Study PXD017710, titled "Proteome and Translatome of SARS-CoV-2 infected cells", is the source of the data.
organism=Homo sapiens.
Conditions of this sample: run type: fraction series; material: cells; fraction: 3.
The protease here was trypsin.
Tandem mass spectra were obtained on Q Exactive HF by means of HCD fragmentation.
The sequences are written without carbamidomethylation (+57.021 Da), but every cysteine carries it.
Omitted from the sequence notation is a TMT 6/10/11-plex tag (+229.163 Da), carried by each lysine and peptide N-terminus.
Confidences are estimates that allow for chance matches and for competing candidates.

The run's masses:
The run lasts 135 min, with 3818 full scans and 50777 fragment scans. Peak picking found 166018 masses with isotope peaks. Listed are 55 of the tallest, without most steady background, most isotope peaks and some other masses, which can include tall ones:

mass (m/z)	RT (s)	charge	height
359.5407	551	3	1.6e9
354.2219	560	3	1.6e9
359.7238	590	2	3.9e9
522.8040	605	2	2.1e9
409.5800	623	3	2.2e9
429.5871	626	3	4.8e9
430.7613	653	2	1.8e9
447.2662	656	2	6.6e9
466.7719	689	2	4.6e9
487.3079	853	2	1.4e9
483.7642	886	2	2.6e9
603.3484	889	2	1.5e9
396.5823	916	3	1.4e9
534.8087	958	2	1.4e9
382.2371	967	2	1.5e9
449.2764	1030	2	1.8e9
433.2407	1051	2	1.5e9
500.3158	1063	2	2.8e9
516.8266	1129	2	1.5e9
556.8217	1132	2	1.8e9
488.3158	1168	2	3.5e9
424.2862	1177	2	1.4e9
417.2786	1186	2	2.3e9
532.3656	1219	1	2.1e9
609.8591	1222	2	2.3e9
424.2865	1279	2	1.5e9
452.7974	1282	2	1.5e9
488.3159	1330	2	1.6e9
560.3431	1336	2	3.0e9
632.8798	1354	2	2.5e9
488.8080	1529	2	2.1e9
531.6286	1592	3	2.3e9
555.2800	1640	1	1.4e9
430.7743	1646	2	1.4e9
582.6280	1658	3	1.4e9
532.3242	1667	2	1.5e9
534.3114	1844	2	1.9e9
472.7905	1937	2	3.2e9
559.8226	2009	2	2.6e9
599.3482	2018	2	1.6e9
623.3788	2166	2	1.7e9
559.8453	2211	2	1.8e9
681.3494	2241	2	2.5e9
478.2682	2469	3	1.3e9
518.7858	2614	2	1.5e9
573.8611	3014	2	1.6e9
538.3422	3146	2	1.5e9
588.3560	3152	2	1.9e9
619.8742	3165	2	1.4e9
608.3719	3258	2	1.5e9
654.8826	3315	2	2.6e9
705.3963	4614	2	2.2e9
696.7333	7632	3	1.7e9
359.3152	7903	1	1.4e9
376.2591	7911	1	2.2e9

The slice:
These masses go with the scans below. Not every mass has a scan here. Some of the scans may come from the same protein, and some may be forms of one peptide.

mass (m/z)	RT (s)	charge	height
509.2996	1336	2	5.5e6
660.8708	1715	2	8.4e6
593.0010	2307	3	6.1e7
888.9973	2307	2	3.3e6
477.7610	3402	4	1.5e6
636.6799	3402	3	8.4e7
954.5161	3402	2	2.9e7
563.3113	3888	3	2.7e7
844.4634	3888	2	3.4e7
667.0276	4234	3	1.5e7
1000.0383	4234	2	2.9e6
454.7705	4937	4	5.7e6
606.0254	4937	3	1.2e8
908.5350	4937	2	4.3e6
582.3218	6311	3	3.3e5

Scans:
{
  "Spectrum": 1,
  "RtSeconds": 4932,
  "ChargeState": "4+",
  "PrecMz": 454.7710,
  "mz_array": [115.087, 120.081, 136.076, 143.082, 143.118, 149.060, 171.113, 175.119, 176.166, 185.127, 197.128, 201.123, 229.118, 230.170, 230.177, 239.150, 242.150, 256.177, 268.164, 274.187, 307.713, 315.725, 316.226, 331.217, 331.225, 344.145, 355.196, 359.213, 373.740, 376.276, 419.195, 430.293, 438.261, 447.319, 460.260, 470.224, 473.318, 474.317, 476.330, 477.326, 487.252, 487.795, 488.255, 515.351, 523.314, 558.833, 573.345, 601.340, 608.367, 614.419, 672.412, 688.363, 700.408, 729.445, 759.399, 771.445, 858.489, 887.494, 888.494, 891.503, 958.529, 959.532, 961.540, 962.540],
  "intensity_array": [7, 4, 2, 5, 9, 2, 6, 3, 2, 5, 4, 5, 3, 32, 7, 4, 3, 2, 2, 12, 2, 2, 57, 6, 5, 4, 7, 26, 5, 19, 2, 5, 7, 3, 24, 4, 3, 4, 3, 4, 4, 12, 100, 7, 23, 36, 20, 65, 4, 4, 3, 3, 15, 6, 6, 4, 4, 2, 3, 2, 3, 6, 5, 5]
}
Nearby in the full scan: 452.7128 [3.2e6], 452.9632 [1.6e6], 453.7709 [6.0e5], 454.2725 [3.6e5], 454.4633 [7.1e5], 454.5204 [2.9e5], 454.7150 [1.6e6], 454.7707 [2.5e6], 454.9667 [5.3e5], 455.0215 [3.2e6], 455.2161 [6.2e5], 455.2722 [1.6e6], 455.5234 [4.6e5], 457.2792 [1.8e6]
Peak assignments: {"y1 +K": 376.276, "y3++ +VR": 316.226, "y4++ +D": 373.740, "y5++ +E": 438.261, "y6++ +V": 487.795, "y7++ +A": 523.314, "y8++ +A": 558.833, "y9++ +V": 608.367, "b1 +E": 359.213, "b2 +E": 488.255, "b3 +L": 601.340, "b4 +V": 700.408, "b5 +A": 771.445, "y2-NH3": 515.351, "y3-NH3": 614.419, "y3-NH3++": 307.713, "y4-NH3": 729.445, "y5-NH3": 858.489, "a1": 331.217, "a2": 460.260, "a3": 573.345, "a4": 672.412, "int(AA-CO)": 115.087, "int(AA)": 143.082, "int(VA-CO)": 143.118, "int(VA)": 171.113, "int(VE-CO)": 201.123, "int(VE)": 229.118, "int(VAA)": 242.150, "int(VR)": 256.177, "int(VED)": 344.145, "whole tag": 230.170}
Peptide: EELVAAVEDVRK
Reliability: 99%
Source protein: Catenin alpha-1 (CTNNA1, P35221) (or a close relative)

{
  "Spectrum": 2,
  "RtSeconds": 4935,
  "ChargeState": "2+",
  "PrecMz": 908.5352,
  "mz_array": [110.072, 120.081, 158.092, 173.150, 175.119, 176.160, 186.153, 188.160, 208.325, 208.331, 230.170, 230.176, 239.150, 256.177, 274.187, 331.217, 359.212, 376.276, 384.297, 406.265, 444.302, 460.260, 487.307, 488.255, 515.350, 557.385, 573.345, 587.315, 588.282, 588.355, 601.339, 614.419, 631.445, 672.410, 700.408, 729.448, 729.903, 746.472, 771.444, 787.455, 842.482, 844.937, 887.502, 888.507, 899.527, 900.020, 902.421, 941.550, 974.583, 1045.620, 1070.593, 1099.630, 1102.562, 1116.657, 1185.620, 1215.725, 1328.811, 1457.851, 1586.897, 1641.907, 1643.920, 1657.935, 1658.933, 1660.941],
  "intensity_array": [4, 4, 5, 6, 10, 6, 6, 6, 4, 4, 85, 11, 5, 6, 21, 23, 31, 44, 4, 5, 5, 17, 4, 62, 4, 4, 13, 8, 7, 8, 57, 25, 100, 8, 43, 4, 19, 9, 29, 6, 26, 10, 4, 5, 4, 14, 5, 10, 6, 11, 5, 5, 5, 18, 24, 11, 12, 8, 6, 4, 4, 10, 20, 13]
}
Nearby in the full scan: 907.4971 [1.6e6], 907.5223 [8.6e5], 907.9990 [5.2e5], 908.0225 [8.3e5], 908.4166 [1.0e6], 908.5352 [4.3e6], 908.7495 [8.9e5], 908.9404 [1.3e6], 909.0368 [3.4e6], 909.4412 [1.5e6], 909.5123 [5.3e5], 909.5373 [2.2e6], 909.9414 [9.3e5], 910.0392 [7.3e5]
Same neutral mass as scan 1, at another charge and at about the same time. Recurring here: that scan's b1, b2, b3, b4, b5 and y1.
Peak assignments: {"y1 +K": 376.276, "y3 +VR": 631.445, "y4 +D": 746.472, "y6 +VE": 974.583, "y7 +A": 1045.620, "y8 +A": 1116.657, "y9 +V": 1215.725, "y10 +L": 1328.811, "y11 +E": 1457.851, "b1 +E": 359.212, "b2 +E": 488.255, "b3 +L": 601.339, "b4 +V": 700.408, "b5 +A": 771.444, "b6 +A": 842.482, "b7 +V": 941.550, "b8 +E": 1070.593, "b9 +D": 1185.620, "y2-NH3": 515.350, "y3-NH3": 614.419, "y4-NH3": 729.448, "y8-NH3": 1099.630, "a1": 331.217, "a2": 460.260, "a3": 573.345, "a4": 672.410, "precursor-H2O++": 899.527, "precursor-NH3++": 900.020, "int(VR)": 256.177, "whole tag": 230.170}
Peptide: EELVAAVEDVRK
Reliability: 99%
Source protein: Catenin alpha-1 (CTNNA1, P35221) (or a close relative)

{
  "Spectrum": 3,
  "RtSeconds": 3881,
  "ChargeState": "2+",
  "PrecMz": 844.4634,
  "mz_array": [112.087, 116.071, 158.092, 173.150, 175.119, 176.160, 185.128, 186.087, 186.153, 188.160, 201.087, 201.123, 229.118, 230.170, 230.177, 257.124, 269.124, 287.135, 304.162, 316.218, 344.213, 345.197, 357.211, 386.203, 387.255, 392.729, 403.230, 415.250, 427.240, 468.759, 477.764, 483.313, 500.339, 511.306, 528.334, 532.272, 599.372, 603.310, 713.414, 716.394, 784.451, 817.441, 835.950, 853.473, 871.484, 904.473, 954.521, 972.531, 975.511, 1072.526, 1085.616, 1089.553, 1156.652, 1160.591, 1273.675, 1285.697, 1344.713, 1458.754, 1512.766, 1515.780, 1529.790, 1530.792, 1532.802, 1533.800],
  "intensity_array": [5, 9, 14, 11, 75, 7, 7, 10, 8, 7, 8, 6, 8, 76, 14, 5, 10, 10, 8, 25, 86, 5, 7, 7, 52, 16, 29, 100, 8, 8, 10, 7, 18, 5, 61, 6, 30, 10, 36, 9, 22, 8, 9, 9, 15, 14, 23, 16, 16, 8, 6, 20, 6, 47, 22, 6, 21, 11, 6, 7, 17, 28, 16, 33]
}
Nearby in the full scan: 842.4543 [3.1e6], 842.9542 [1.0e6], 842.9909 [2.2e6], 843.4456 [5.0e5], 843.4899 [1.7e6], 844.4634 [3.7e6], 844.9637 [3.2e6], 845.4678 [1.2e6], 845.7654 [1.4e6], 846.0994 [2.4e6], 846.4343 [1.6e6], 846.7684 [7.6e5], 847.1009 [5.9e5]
Peak assignments: {"y1 +R": 175.119, "y2 +E": 304.162, "y3 +V": 403.230, "y4 +E": 532.272, "y5 +A": 603.310, "y6 +L": 716.394, "y7 +T": 817.441, "y8 +S": 904.473, "y9 +A": 975.511, "y10 +N": 1089.553, "y11 +A": 1160.591, "y12 +I": 1273.675, "y13 +A": 1344.713, "b1 +N": 344.213, "b2 +A": 415.250, "b3 +I": 528.334, "b4 +A": 599.372, "b5 +N": 713.414, "b6 +A": 784.451, "b7 +S": 871.484, "b8 +T": 972.531, "b9 +L": 1085.616, "b10 +A": 1156.652, "b11 +E": 1285.697, "y1-NH3": 158.092, "y2-NH3": 287.135, "y3-NH3": 386.203, "y10-NH3": 1072.526, "b3-NH3": 511.306, "b7-H2O": 853.473, "b8-H2O": 954.521, "a1": 316.218, "a2": 387.255, "a3": 500.339, "precursor-NH3++": 835.950, "int(AI)": 185.128, "int(AN)": 186.087, "int(AE)": 201.087, "int(EV-CO)": 201.123, "int(EV)": 229.118, "int(ANA)": 257.124, "immonium R-NH3": 112.087, "whole tag": 230.170}
Peptide: NAIANASTLAEVER
Reliability: 99%
Source protein: U2 small nuclear ribonucleoprotein A' (SNRPA1, P09661)

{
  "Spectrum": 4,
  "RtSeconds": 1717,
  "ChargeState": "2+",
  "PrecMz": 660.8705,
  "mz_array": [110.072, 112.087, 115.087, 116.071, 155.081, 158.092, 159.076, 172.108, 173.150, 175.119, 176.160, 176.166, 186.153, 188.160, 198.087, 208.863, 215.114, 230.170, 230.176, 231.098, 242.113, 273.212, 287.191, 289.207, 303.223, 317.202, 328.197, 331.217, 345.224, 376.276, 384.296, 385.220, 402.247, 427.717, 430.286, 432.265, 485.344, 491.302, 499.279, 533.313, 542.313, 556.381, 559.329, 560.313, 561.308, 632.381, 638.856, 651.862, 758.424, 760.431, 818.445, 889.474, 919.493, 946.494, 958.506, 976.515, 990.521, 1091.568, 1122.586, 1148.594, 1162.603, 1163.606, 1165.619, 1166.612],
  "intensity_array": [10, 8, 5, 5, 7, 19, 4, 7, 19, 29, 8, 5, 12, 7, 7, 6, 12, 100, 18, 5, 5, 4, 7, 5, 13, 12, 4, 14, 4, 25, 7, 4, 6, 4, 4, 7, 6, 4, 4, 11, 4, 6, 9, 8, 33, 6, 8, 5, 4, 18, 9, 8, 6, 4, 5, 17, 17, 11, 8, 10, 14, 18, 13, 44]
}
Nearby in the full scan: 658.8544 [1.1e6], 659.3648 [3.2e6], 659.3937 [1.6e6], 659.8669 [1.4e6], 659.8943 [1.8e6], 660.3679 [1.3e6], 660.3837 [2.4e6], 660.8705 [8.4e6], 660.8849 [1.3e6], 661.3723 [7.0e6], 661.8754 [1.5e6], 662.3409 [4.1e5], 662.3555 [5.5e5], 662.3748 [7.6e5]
Peak assignments: {"y1 +R": 175.119, "y3 +LG": 345.224, "y4 +G": 402.247, "y6 +GT": 560.313, "y8 +VT": 760.431, "y9 +E": 889.474, "y10 +T": 990.521, "b1 +T": 331.217, "b2 +T": 432.265, "b3 +E": 561.308, "b6 +VTG": 818.445, "b7 +T": 919.493, "b8 +G": 976.515, "y1-NH3": 158.092, "y2-NH3": 215.114, "y3-NH3": 328.197, "y4-NH3": 385.220, "b8-H2O": 958.506, "a1": 303.223, "a3": 533.313, "precursor-H2O++": 651.862, "immonium R-NH3": 112.087, "whole tag": 230.170}
Peptide: TTEVTGTGLGR
Reliability: 99%
Source protein: Protein ELYS (AHCTF1, Q8WYP5)

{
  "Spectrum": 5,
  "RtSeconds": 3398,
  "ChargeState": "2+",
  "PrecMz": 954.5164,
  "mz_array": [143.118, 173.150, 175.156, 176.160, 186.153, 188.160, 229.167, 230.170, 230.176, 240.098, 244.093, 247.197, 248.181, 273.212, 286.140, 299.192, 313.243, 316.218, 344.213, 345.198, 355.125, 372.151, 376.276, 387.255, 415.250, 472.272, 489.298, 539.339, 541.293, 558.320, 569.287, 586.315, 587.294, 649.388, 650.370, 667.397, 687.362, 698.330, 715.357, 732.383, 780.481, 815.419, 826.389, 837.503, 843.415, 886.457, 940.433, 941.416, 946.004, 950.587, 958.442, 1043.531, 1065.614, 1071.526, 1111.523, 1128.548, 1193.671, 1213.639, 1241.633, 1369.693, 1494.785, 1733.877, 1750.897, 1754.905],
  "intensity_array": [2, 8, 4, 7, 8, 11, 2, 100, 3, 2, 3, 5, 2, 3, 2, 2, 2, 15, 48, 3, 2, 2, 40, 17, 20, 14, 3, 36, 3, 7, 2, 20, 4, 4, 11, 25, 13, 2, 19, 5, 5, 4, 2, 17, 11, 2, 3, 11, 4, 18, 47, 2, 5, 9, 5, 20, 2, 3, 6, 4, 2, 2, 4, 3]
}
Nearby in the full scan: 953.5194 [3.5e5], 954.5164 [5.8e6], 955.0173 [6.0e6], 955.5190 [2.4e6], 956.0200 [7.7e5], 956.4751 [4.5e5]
Peak assignments: {"y1 +K": 376.276, "y2 +Y": 539.339, "y3 +Q": 667.397, "y4 +I": 780.481, "y5 +G": 837.503, "y6 +L": 950.587, "y7 +D": 1065.614, "y8 +Q": 1193.671, "b1 +N": 344.213, "b2 +A": 415.250, "b3 +G": 472.272, "b4 +N": 586.315, "b5 +E": 715.357, "b6 +Q": 843.415, "b7 +D": 958.442, "b8 +L": 1071.526, "b9 +G": 1128.548, "b10 +I": 1241.633, "b11 +Q": 1369.693, "y3-H2O": 649.388, "y3-NH3": 650.370, "b4-NH3": 569.287, "b5-NH3": 698.330, "b6-NH3": 826.389, "b7-H2O": 940.433, "b7-NH3": 941.416, "b9-NH3": 1111.523, "a1": 316.218, "a2": 387.255, "a4": 558.320, "a5": 687.362, "a6": 815.419, "a8": 1043.531, "a10": 1213.639, "precursor-NH3++": 946.004, "int(NE)": 244.093, "int(DLG)": 286.140, "int(NEQ)": 372.151, "whole tag": 230.170}
Peptide: NAGNEQDLGIQYK
Reliability: 99%
Source protein: Catenin alpha-1 (CTNNA1, P35221)

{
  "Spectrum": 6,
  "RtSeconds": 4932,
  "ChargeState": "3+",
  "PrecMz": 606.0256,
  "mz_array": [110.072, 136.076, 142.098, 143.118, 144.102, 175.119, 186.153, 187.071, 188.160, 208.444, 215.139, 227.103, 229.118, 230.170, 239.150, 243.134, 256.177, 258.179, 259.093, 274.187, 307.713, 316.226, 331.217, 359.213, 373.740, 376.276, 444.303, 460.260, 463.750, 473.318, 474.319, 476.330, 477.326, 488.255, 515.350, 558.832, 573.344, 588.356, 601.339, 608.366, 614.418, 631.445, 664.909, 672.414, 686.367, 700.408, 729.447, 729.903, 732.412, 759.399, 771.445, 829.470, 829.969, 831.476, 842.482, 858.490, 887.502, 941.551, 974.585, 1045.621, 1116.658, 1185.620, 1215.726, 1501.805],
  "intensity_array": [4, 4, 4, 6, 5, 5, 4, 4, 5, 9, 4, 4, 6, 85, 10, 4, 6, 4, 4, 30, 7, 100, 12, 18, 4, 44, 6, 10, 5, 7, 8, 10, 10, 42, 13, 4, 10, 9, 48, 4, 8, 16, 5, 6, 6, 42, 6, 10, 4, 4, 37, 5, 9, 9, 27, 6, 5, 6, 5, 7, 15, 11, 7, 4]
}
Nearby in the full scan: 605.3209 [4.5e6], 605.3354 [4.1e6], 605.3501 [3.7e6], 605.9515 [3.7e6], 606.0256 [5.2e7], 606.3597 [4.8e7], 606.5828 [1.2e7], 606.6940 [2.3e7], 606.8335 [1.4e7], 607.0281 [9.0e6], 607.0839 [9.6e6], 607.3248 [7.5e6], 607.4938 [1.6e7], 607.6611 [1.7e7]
Same neutral mass as scan 1, at another charge and at about the same time. Recurring here: that scan's b3, b4, b5, y1, y3++, y4++, y8++ and y9++.
Peak assignments: {"y1 +K": 376.276, "y3 +VR": 631.445, "y3++": 316.226, "y4++ +D": 373.740, "y6 +VE": 974.585, "y7 +A": 1045.621, "y8 +A": 1116.658, "y8++": 558.832, "y9 +V": 1215.726, "y9++": 608.366, "y10++ +L": 664.909, "b1 +E": 359.213, "b2 +E": 488.255, "b3 +L": 601.339, "b4 +V": 700.408, "b5 +A": 771.445, "b6 +A": 842.482, "b7 +V": 941.551, "b9 +ED": 1185.620, "y2-NH3": 515.350, "y2-NH3++": 258.179, "y3-NH3": 614.418, "y3-NH3++": 307.713, "y4-NH3": 729.447, "y5-NH3": 858.490, "a1": 331.217, "a2": 460.260, "a3": 573.344, "a4": 672.414, "int(EL-CO)": 215.139, "int(VE)": 229.118, "int(EL)": 243.134, "int(VR)": 256.177, "whole tag": 230.170}
Peptide: EELVAAVEDVRK
Reliability: 99%
Source protein: Catenin alpha-1 (CTNNA1, P35221) (or a close relative)

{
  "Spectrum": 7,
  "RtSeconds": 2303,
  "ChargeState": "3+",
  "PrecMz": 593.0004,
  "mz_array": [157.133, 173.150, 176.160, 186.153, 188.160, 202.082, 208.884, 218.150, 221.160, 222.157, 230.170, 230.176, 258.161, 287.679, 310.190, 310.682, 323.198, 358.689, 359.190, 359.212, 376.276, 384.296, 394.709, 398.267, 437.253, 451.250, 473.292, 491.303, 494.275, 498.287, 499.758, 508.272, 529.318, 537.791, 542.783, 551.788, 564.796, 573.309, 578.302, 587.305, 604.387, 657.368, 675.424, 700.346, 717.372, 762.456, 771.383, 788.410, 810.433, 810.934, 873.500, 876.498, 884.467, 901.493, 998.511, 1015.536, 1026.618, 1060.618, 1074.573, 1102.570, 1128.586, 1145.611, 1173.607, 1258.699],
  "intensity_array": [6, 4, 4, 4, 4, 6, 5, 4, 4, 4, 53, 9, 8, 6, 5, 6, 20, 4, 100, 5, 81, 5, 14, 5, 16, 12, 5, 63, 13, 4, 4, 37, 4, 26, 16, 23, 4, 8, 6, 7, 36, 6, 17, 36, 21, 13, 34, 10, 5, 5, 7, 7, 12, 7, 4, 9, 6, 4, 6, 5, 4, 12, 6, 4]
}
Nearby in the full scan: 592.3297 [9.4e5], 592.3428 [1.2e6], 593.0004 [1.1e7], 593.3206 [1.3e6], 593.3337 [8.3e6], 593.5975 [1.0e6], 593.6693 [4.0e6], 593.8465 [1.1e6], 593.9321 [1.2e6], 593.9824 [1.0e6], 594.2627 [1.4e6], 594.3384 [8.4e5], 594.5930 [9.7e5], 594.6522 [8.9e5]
Peak assignments: {"y1 +K": 376.276, "y2 +D": 491.303, "y3 +I": 604.387, "y4 +A": 675.424, "y5 +S": 762.456, "y6 +N": 876.498, "y8 +AL": 1060.618, "b1 +E": 359.212, "b2++ +R": 258.161, "b4 +SD": 717.372, "b4++": 359.190, "b5 +A": 788.410, "b5++": 394.709, "b6 +L": 901.493, "b6++": 451.250, "b7 +N": 1015.536, "b7++": 508.272, "b8 +S": 1102.570, "b8++": 551.788, "b9 +A": 1173.607, "b9++": 587.305, "y2-H2O": 473.292, "b2-NH3": 498.287, "b4-NH3": 700.346, "b5-NH3": 771.383, "b6-NH3": 884.467, "b7-NH3": 998.511, "b7-NH3++": 499.758, "b8-H2O++": 542.783, "b9-H2O++": 578.302, "a6": 873.500, "a8": 1074.573, "a9": 1145.611, "int(NS)": 202.082, "whole tag": 230.170}
Peptide: ERSDALNSAIDK
Reliability: 99%
Source protein: Catenin alpha-1 (CTNNA1, P35221)

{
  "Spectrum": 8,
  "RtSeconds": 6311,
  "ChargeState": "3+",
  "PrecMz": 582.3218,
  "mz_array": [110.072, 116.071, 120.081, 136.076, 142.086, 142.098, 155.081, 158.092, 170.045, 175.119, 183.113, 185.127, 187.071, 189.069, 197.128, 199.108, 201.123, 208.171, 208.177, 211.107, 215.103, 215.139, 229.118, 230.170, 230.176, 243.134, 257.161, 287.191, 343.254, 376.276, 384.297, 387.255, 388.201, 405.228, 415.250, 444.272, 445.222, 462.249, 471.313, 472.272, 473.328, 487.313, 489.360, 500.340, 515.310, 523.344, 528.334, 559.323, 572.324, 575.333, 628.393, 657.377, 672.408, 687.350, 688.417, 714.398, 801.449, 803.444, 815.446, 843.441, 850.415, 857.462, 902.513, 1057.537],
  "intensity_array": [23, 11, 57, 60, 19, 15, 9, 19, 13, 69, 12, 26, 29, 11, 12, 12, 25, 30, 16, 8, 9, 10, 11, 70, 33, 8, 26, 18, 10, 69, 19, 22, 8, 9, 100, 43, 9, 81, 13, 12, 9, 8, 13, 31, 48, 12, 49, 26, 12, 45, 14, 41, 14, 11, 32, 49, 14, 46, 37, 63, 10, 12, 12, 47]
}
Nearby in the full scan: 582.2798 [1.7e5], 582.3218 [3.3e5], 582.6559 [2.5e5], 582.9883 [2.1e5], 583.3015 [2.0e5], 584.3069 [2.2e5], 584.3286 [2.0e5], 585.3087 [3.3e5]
Peak assignments: {"y1 +R": 175.119, "y3 +MV": 405.228, "y4 +G": 462.249, "y5 +I": 575.333, "y6 +L": 688.417, "y7 +D": 803.444, "y8 +V": 902.513, "b1 +G": 287.191, "b2 +Q": 415.250, "b3 +I": 528.334, "b4 +E": 657.377, "b5 +G": 714.398, "b6 +E": 843.441, "b8 +VD": 1057.537, "y1-NH3": 158.092, "y2-NH3": 257.161, "y3-NH3": 388.201, "y4-NH3": 445.222, "a2": 387.255, "a3": 500.340, "a6": 815.446, "int(EG)": 187.071, "int(GM)": 189.069, "int(EV-CO)": 201.123, "int(EV-H2O)": 211.107, "int(VD)": 215.103, "int(IE-CO)": 215.139, "int(EV)": 229.118, "int(IE)": 243.134, "whole tag": 230.170}
Peptide: GQIEGEVDLIGMVR
Reliability: 99%
Source protein: Surfeit locus protein 1 (SURF1, Q15526)

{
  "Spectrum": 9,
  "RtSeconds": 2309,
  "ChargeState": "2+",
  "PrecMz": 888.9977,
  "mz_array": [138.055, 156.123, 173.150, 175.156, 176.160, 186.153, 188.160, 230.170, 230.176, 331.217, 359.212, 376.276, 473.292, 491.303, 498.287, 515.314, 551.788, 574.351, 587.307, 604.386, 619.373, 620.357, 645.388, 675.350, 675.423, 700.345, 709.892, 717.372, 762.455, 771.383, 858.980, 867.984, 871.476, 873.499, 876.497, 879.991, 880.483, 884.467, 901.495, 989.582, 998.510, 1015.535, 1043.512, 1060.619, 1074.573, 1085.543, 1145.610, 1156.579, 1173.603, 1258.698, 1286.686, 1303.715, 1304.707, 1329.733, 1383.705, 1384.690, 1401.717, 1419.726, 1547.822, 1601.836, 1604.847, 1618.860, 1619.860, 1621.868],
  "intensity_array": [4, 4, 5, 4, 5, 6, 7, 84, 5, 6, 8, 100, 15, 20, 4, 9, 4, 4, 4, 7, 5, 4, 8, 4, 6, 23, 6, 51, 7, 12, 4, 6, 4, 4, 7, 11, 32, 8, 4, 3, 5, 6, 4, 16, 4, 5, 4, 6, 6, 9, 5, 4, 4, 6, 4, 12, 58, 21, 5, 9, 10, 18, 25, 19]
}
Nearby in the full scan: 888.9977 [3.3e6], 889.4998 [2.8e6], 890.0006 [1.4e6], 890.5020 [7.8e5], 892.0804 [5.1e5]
Same neutral mass as scan 7, in a different charge state and at about the same time. The peaks in common include scan 7's b9++, y1, y2, y3, y4, y5, y6 and y8.
Peak assignments: {"y1 +K": 376.276, "y2 +D": 491.303, "y3 +I": 604.386, "y4 +A": 675.423, "y5 +S": 762.455, "y6 +N": 876.497, "y7 +L": 989.582, "y8 +A": 1060.619, "y11++ +RSD": 709.892, "b1 +E": 359.212, "b2 +R": 515.314, "b4 +SD": 717.372, "b6 +AL": 901.495, "b7 +N": 1015.535, "b8++ +S": 551.788, "b9 +A": 1173.603, "b9++": 587.307, "b10 +I": 1286.686, "b11 +D": 1401.717, "y2-H2O": 473.292, "b2-NH3": 498.287, "b4-NH3": 700.345, "b5-NH3": 771.383, "b6-NH3": 884.467, "b7-NH3": 998.510, "b8-NH3": 1085.543, "b9-NH3": 1156.579, "b11-H2O": 1383.705, "b11-NH3": 1384.690, "a1": 331.217, "a3": 574.351, "a6": 873.499, "a9": 1145.610, "a10": 1258.698, "precursor-H2O++": 879.991, "precursor-NH3++": 880.483, "whole tag": 230.170}
Peptide: ERSDALNSAIDK
Reliability: 99%
Source protein: Catenin alpha-1 (CTNNA1, P35221)

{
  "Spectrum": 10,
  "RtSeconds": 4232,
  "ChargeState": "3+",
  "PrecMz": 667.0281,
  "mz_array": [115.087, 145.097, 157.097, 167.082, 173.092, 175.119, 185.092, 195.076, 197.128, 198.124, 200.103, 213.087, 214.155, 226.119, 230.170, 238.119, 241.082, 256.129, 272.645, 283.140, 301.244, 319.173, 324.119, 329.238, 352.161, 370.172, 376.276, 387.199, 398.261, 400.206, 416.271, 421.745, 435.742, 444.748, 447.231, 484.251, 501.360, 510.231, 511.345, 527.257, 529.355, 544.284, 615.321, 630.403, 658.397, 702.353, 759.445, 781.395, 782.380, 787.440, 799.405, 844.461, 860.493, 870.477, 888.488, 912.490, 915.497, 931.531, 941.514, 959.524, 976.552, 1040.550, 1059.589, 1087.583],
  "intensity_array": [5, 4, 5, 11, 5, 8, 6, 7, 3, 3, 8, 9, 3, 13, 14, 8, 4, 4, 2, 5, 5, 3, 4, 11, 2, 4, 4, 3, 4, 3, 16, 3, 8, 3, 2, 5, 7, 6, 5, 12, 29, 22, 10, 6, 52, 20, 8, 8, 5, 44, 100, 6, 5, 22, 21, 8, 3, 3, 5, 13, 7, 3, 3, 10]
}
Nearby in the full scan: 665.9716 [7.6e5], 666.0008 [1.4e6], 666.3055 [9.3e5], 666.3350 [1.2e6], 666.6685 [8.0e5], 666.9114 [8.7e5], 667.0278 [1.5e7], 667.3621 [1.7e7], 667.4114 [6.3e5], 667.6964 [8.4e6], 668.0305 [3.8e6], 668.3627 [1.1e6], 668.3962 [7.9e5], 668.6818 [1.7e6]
Peak assignments: {"y1 +R": 175.119, "y3 +GS": 319.173, "y4 +Q": 447.231, "y5 +P": 544.284, "y5++": 272.645, "y6 +A": 615.321, "y7 +S": 702.353, "y8 +P": 799.405, "y8++": 400.206, "y9 +L": 912.490, "y10 +Q": 1040.550, "b1 +V": 329.238, "b2 +S": 416.271, "b3 +L": 529.355, "b4 +E": 658.397, "b5 +E": 787.440, "b6 +T": 888.488, "b7 +A": 959.524, "b8 +Q": 1087.583, "y5-NH3": 527.257, "y8-H2O": 781.395, "y8-NH3": 782.380, "b2-H2O": 398.261, "b3-H2O": 511.345, "b6-H2O": 870.477, "b7-H2O": 941.514, "a1": 301.244, "a3": 501.360, "a4": 630.403, "a5": 759.445, "a6": 860.493, "a7": 931.531, "a8": 1059.589, "int(TA-CO)": 145.097, "int(PS-CO)": 157.097, "int(PS-H2O)": 167.082, "int(TA)": 173.092, "int(PS)": 185.092, "int(PQ-CO)": 198.124, "int(AQ)": 200.103, "int(PQ)": 226.119, "int(PSA-H2O)": 238.119, "int(PSA)": 256.129, "int(PQG)": 283.140, "int(PQGS)": 370.172, "whole tag": 230.170}
Peptide: VSLEETAQLPSAPQGSR
Reliability: 99%
Source protein: Partner of Y14 and mago (PYM1, Q9BRP8)

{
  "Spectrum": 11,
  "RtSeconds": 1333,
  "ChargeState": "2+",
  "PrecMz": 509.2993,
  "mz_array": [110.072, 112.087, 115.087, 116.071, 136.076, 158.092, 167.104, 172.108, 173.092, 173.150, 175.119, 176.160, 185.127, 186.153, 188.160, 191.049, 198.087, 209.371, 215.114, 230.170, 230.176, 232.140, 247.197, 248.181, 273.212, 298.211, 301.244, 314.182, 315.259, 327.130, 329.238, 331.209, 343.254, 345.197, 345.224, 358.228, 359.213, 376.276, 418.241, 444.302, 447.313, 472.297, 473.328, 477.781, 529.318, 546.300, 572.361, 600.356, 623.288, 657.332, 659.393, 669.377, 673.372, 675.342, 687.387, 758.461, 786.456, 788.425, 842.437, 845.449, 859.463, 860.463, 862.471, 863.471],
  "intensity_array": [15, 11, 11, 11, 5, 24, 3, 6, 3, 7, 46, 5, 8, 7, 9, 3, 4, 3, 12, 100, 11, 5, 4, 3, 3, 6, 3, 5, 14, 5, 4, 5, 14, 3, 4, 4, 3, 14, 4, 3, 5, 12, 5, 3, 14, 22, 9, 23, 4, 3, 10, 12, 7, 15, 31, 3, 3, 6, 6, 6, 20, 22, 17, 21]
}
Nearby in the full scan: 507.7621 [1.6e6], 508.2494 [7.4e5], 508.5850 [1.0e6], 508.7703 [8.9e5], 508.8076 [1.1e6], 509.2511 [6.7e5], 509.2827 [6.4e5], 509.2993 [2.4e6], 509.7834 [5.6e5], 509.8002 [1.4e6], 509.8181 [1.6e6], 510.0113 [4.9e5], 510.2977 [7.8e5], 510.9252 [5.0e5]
Peak assignments: {"y1 +R": 175.119, "y2 +G": 232.140, "y3 +V": 331.209, "y4 +S": 418.241, "y6 +GA": 546.300, "y7 +E": 675.342, "b1 +I": 343.254, "b2 +E": 472.297, "b3 +G": 529.318, "b4 +A": 600.356, "b5 +S": 687.387, "b6 +V": 786.456, "y1-NH3": 158.092, "y2-NH3": 215.114, "y3-NH3": 314.182, "y7-H2O": 657.332, "b5-H2O": 669.377, "a1": 315.259, "a2": 444.302, "a4": 572.361, "a5": 659.393, "a6": 758.461, "immonium R-NH3": 112.087, "whole tag": 230.170}
Peptide: IEGASVGR
Reliability: 99%
Source protein: Uridine diphosphate glucose pyrophosphatase NUDT14 (NUDT14, O95848)

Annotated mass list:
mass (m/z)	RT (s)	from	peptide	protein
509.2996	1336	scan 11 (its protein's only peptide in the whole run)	IEGASVGR	NUDT14 (rests on one peptide)
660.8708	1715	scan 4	TTEVTGTGLGR	AHCTF1
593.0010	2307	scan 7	ERSDALNSAIDK	CTNNA1
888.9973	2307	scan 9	ERSDALNSAIDK	CTNNA1
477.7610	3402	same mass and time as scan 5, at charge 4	NAGNEQDLGIQYK	CTNNA1
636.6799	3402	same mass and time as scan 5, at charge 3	NAGNEQDLGIQYK	CTNNA1
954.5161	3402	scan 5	NAGNEQDLGIQYK	CTNNA1
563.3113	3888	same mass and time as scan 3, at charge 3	NAIANASTLAEVER	SNRPA1
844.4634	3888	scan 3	NAIANASTLAEVER	SNRPA1
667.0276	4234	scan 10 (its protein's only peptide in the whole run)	VSLEETAQLPSAPQGSR	PYM1 (rests on one peptide)
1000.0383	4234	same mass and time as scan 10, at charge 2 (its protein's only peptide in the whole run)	VSLEETAQLPSAPQGSR	PYM1 (rests on one peptide)
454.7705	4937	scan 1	EELVAAVEDVRK	CTNNA1 (or a close relative)
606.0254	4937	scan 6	EELVAAVEDVRK	CTNNA1 (or a close relative)
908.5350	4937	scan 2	EELVAAVEDVRK	CTNNA1 (or a close relative)
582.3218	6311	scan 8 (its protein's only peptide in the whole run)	GQIEGEVDLIGMVR	SURF1 (rests on one peptide)

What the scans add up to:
- Scans 1, 2, 5, 6, 7 and 9: 3 peptides of Catenin alpha-1 (CTNNA1, P35221). These scans cover residues 88-99, 166-178 and 359-370 of its 906 residues. 1 of the peptides could also come from a close relative.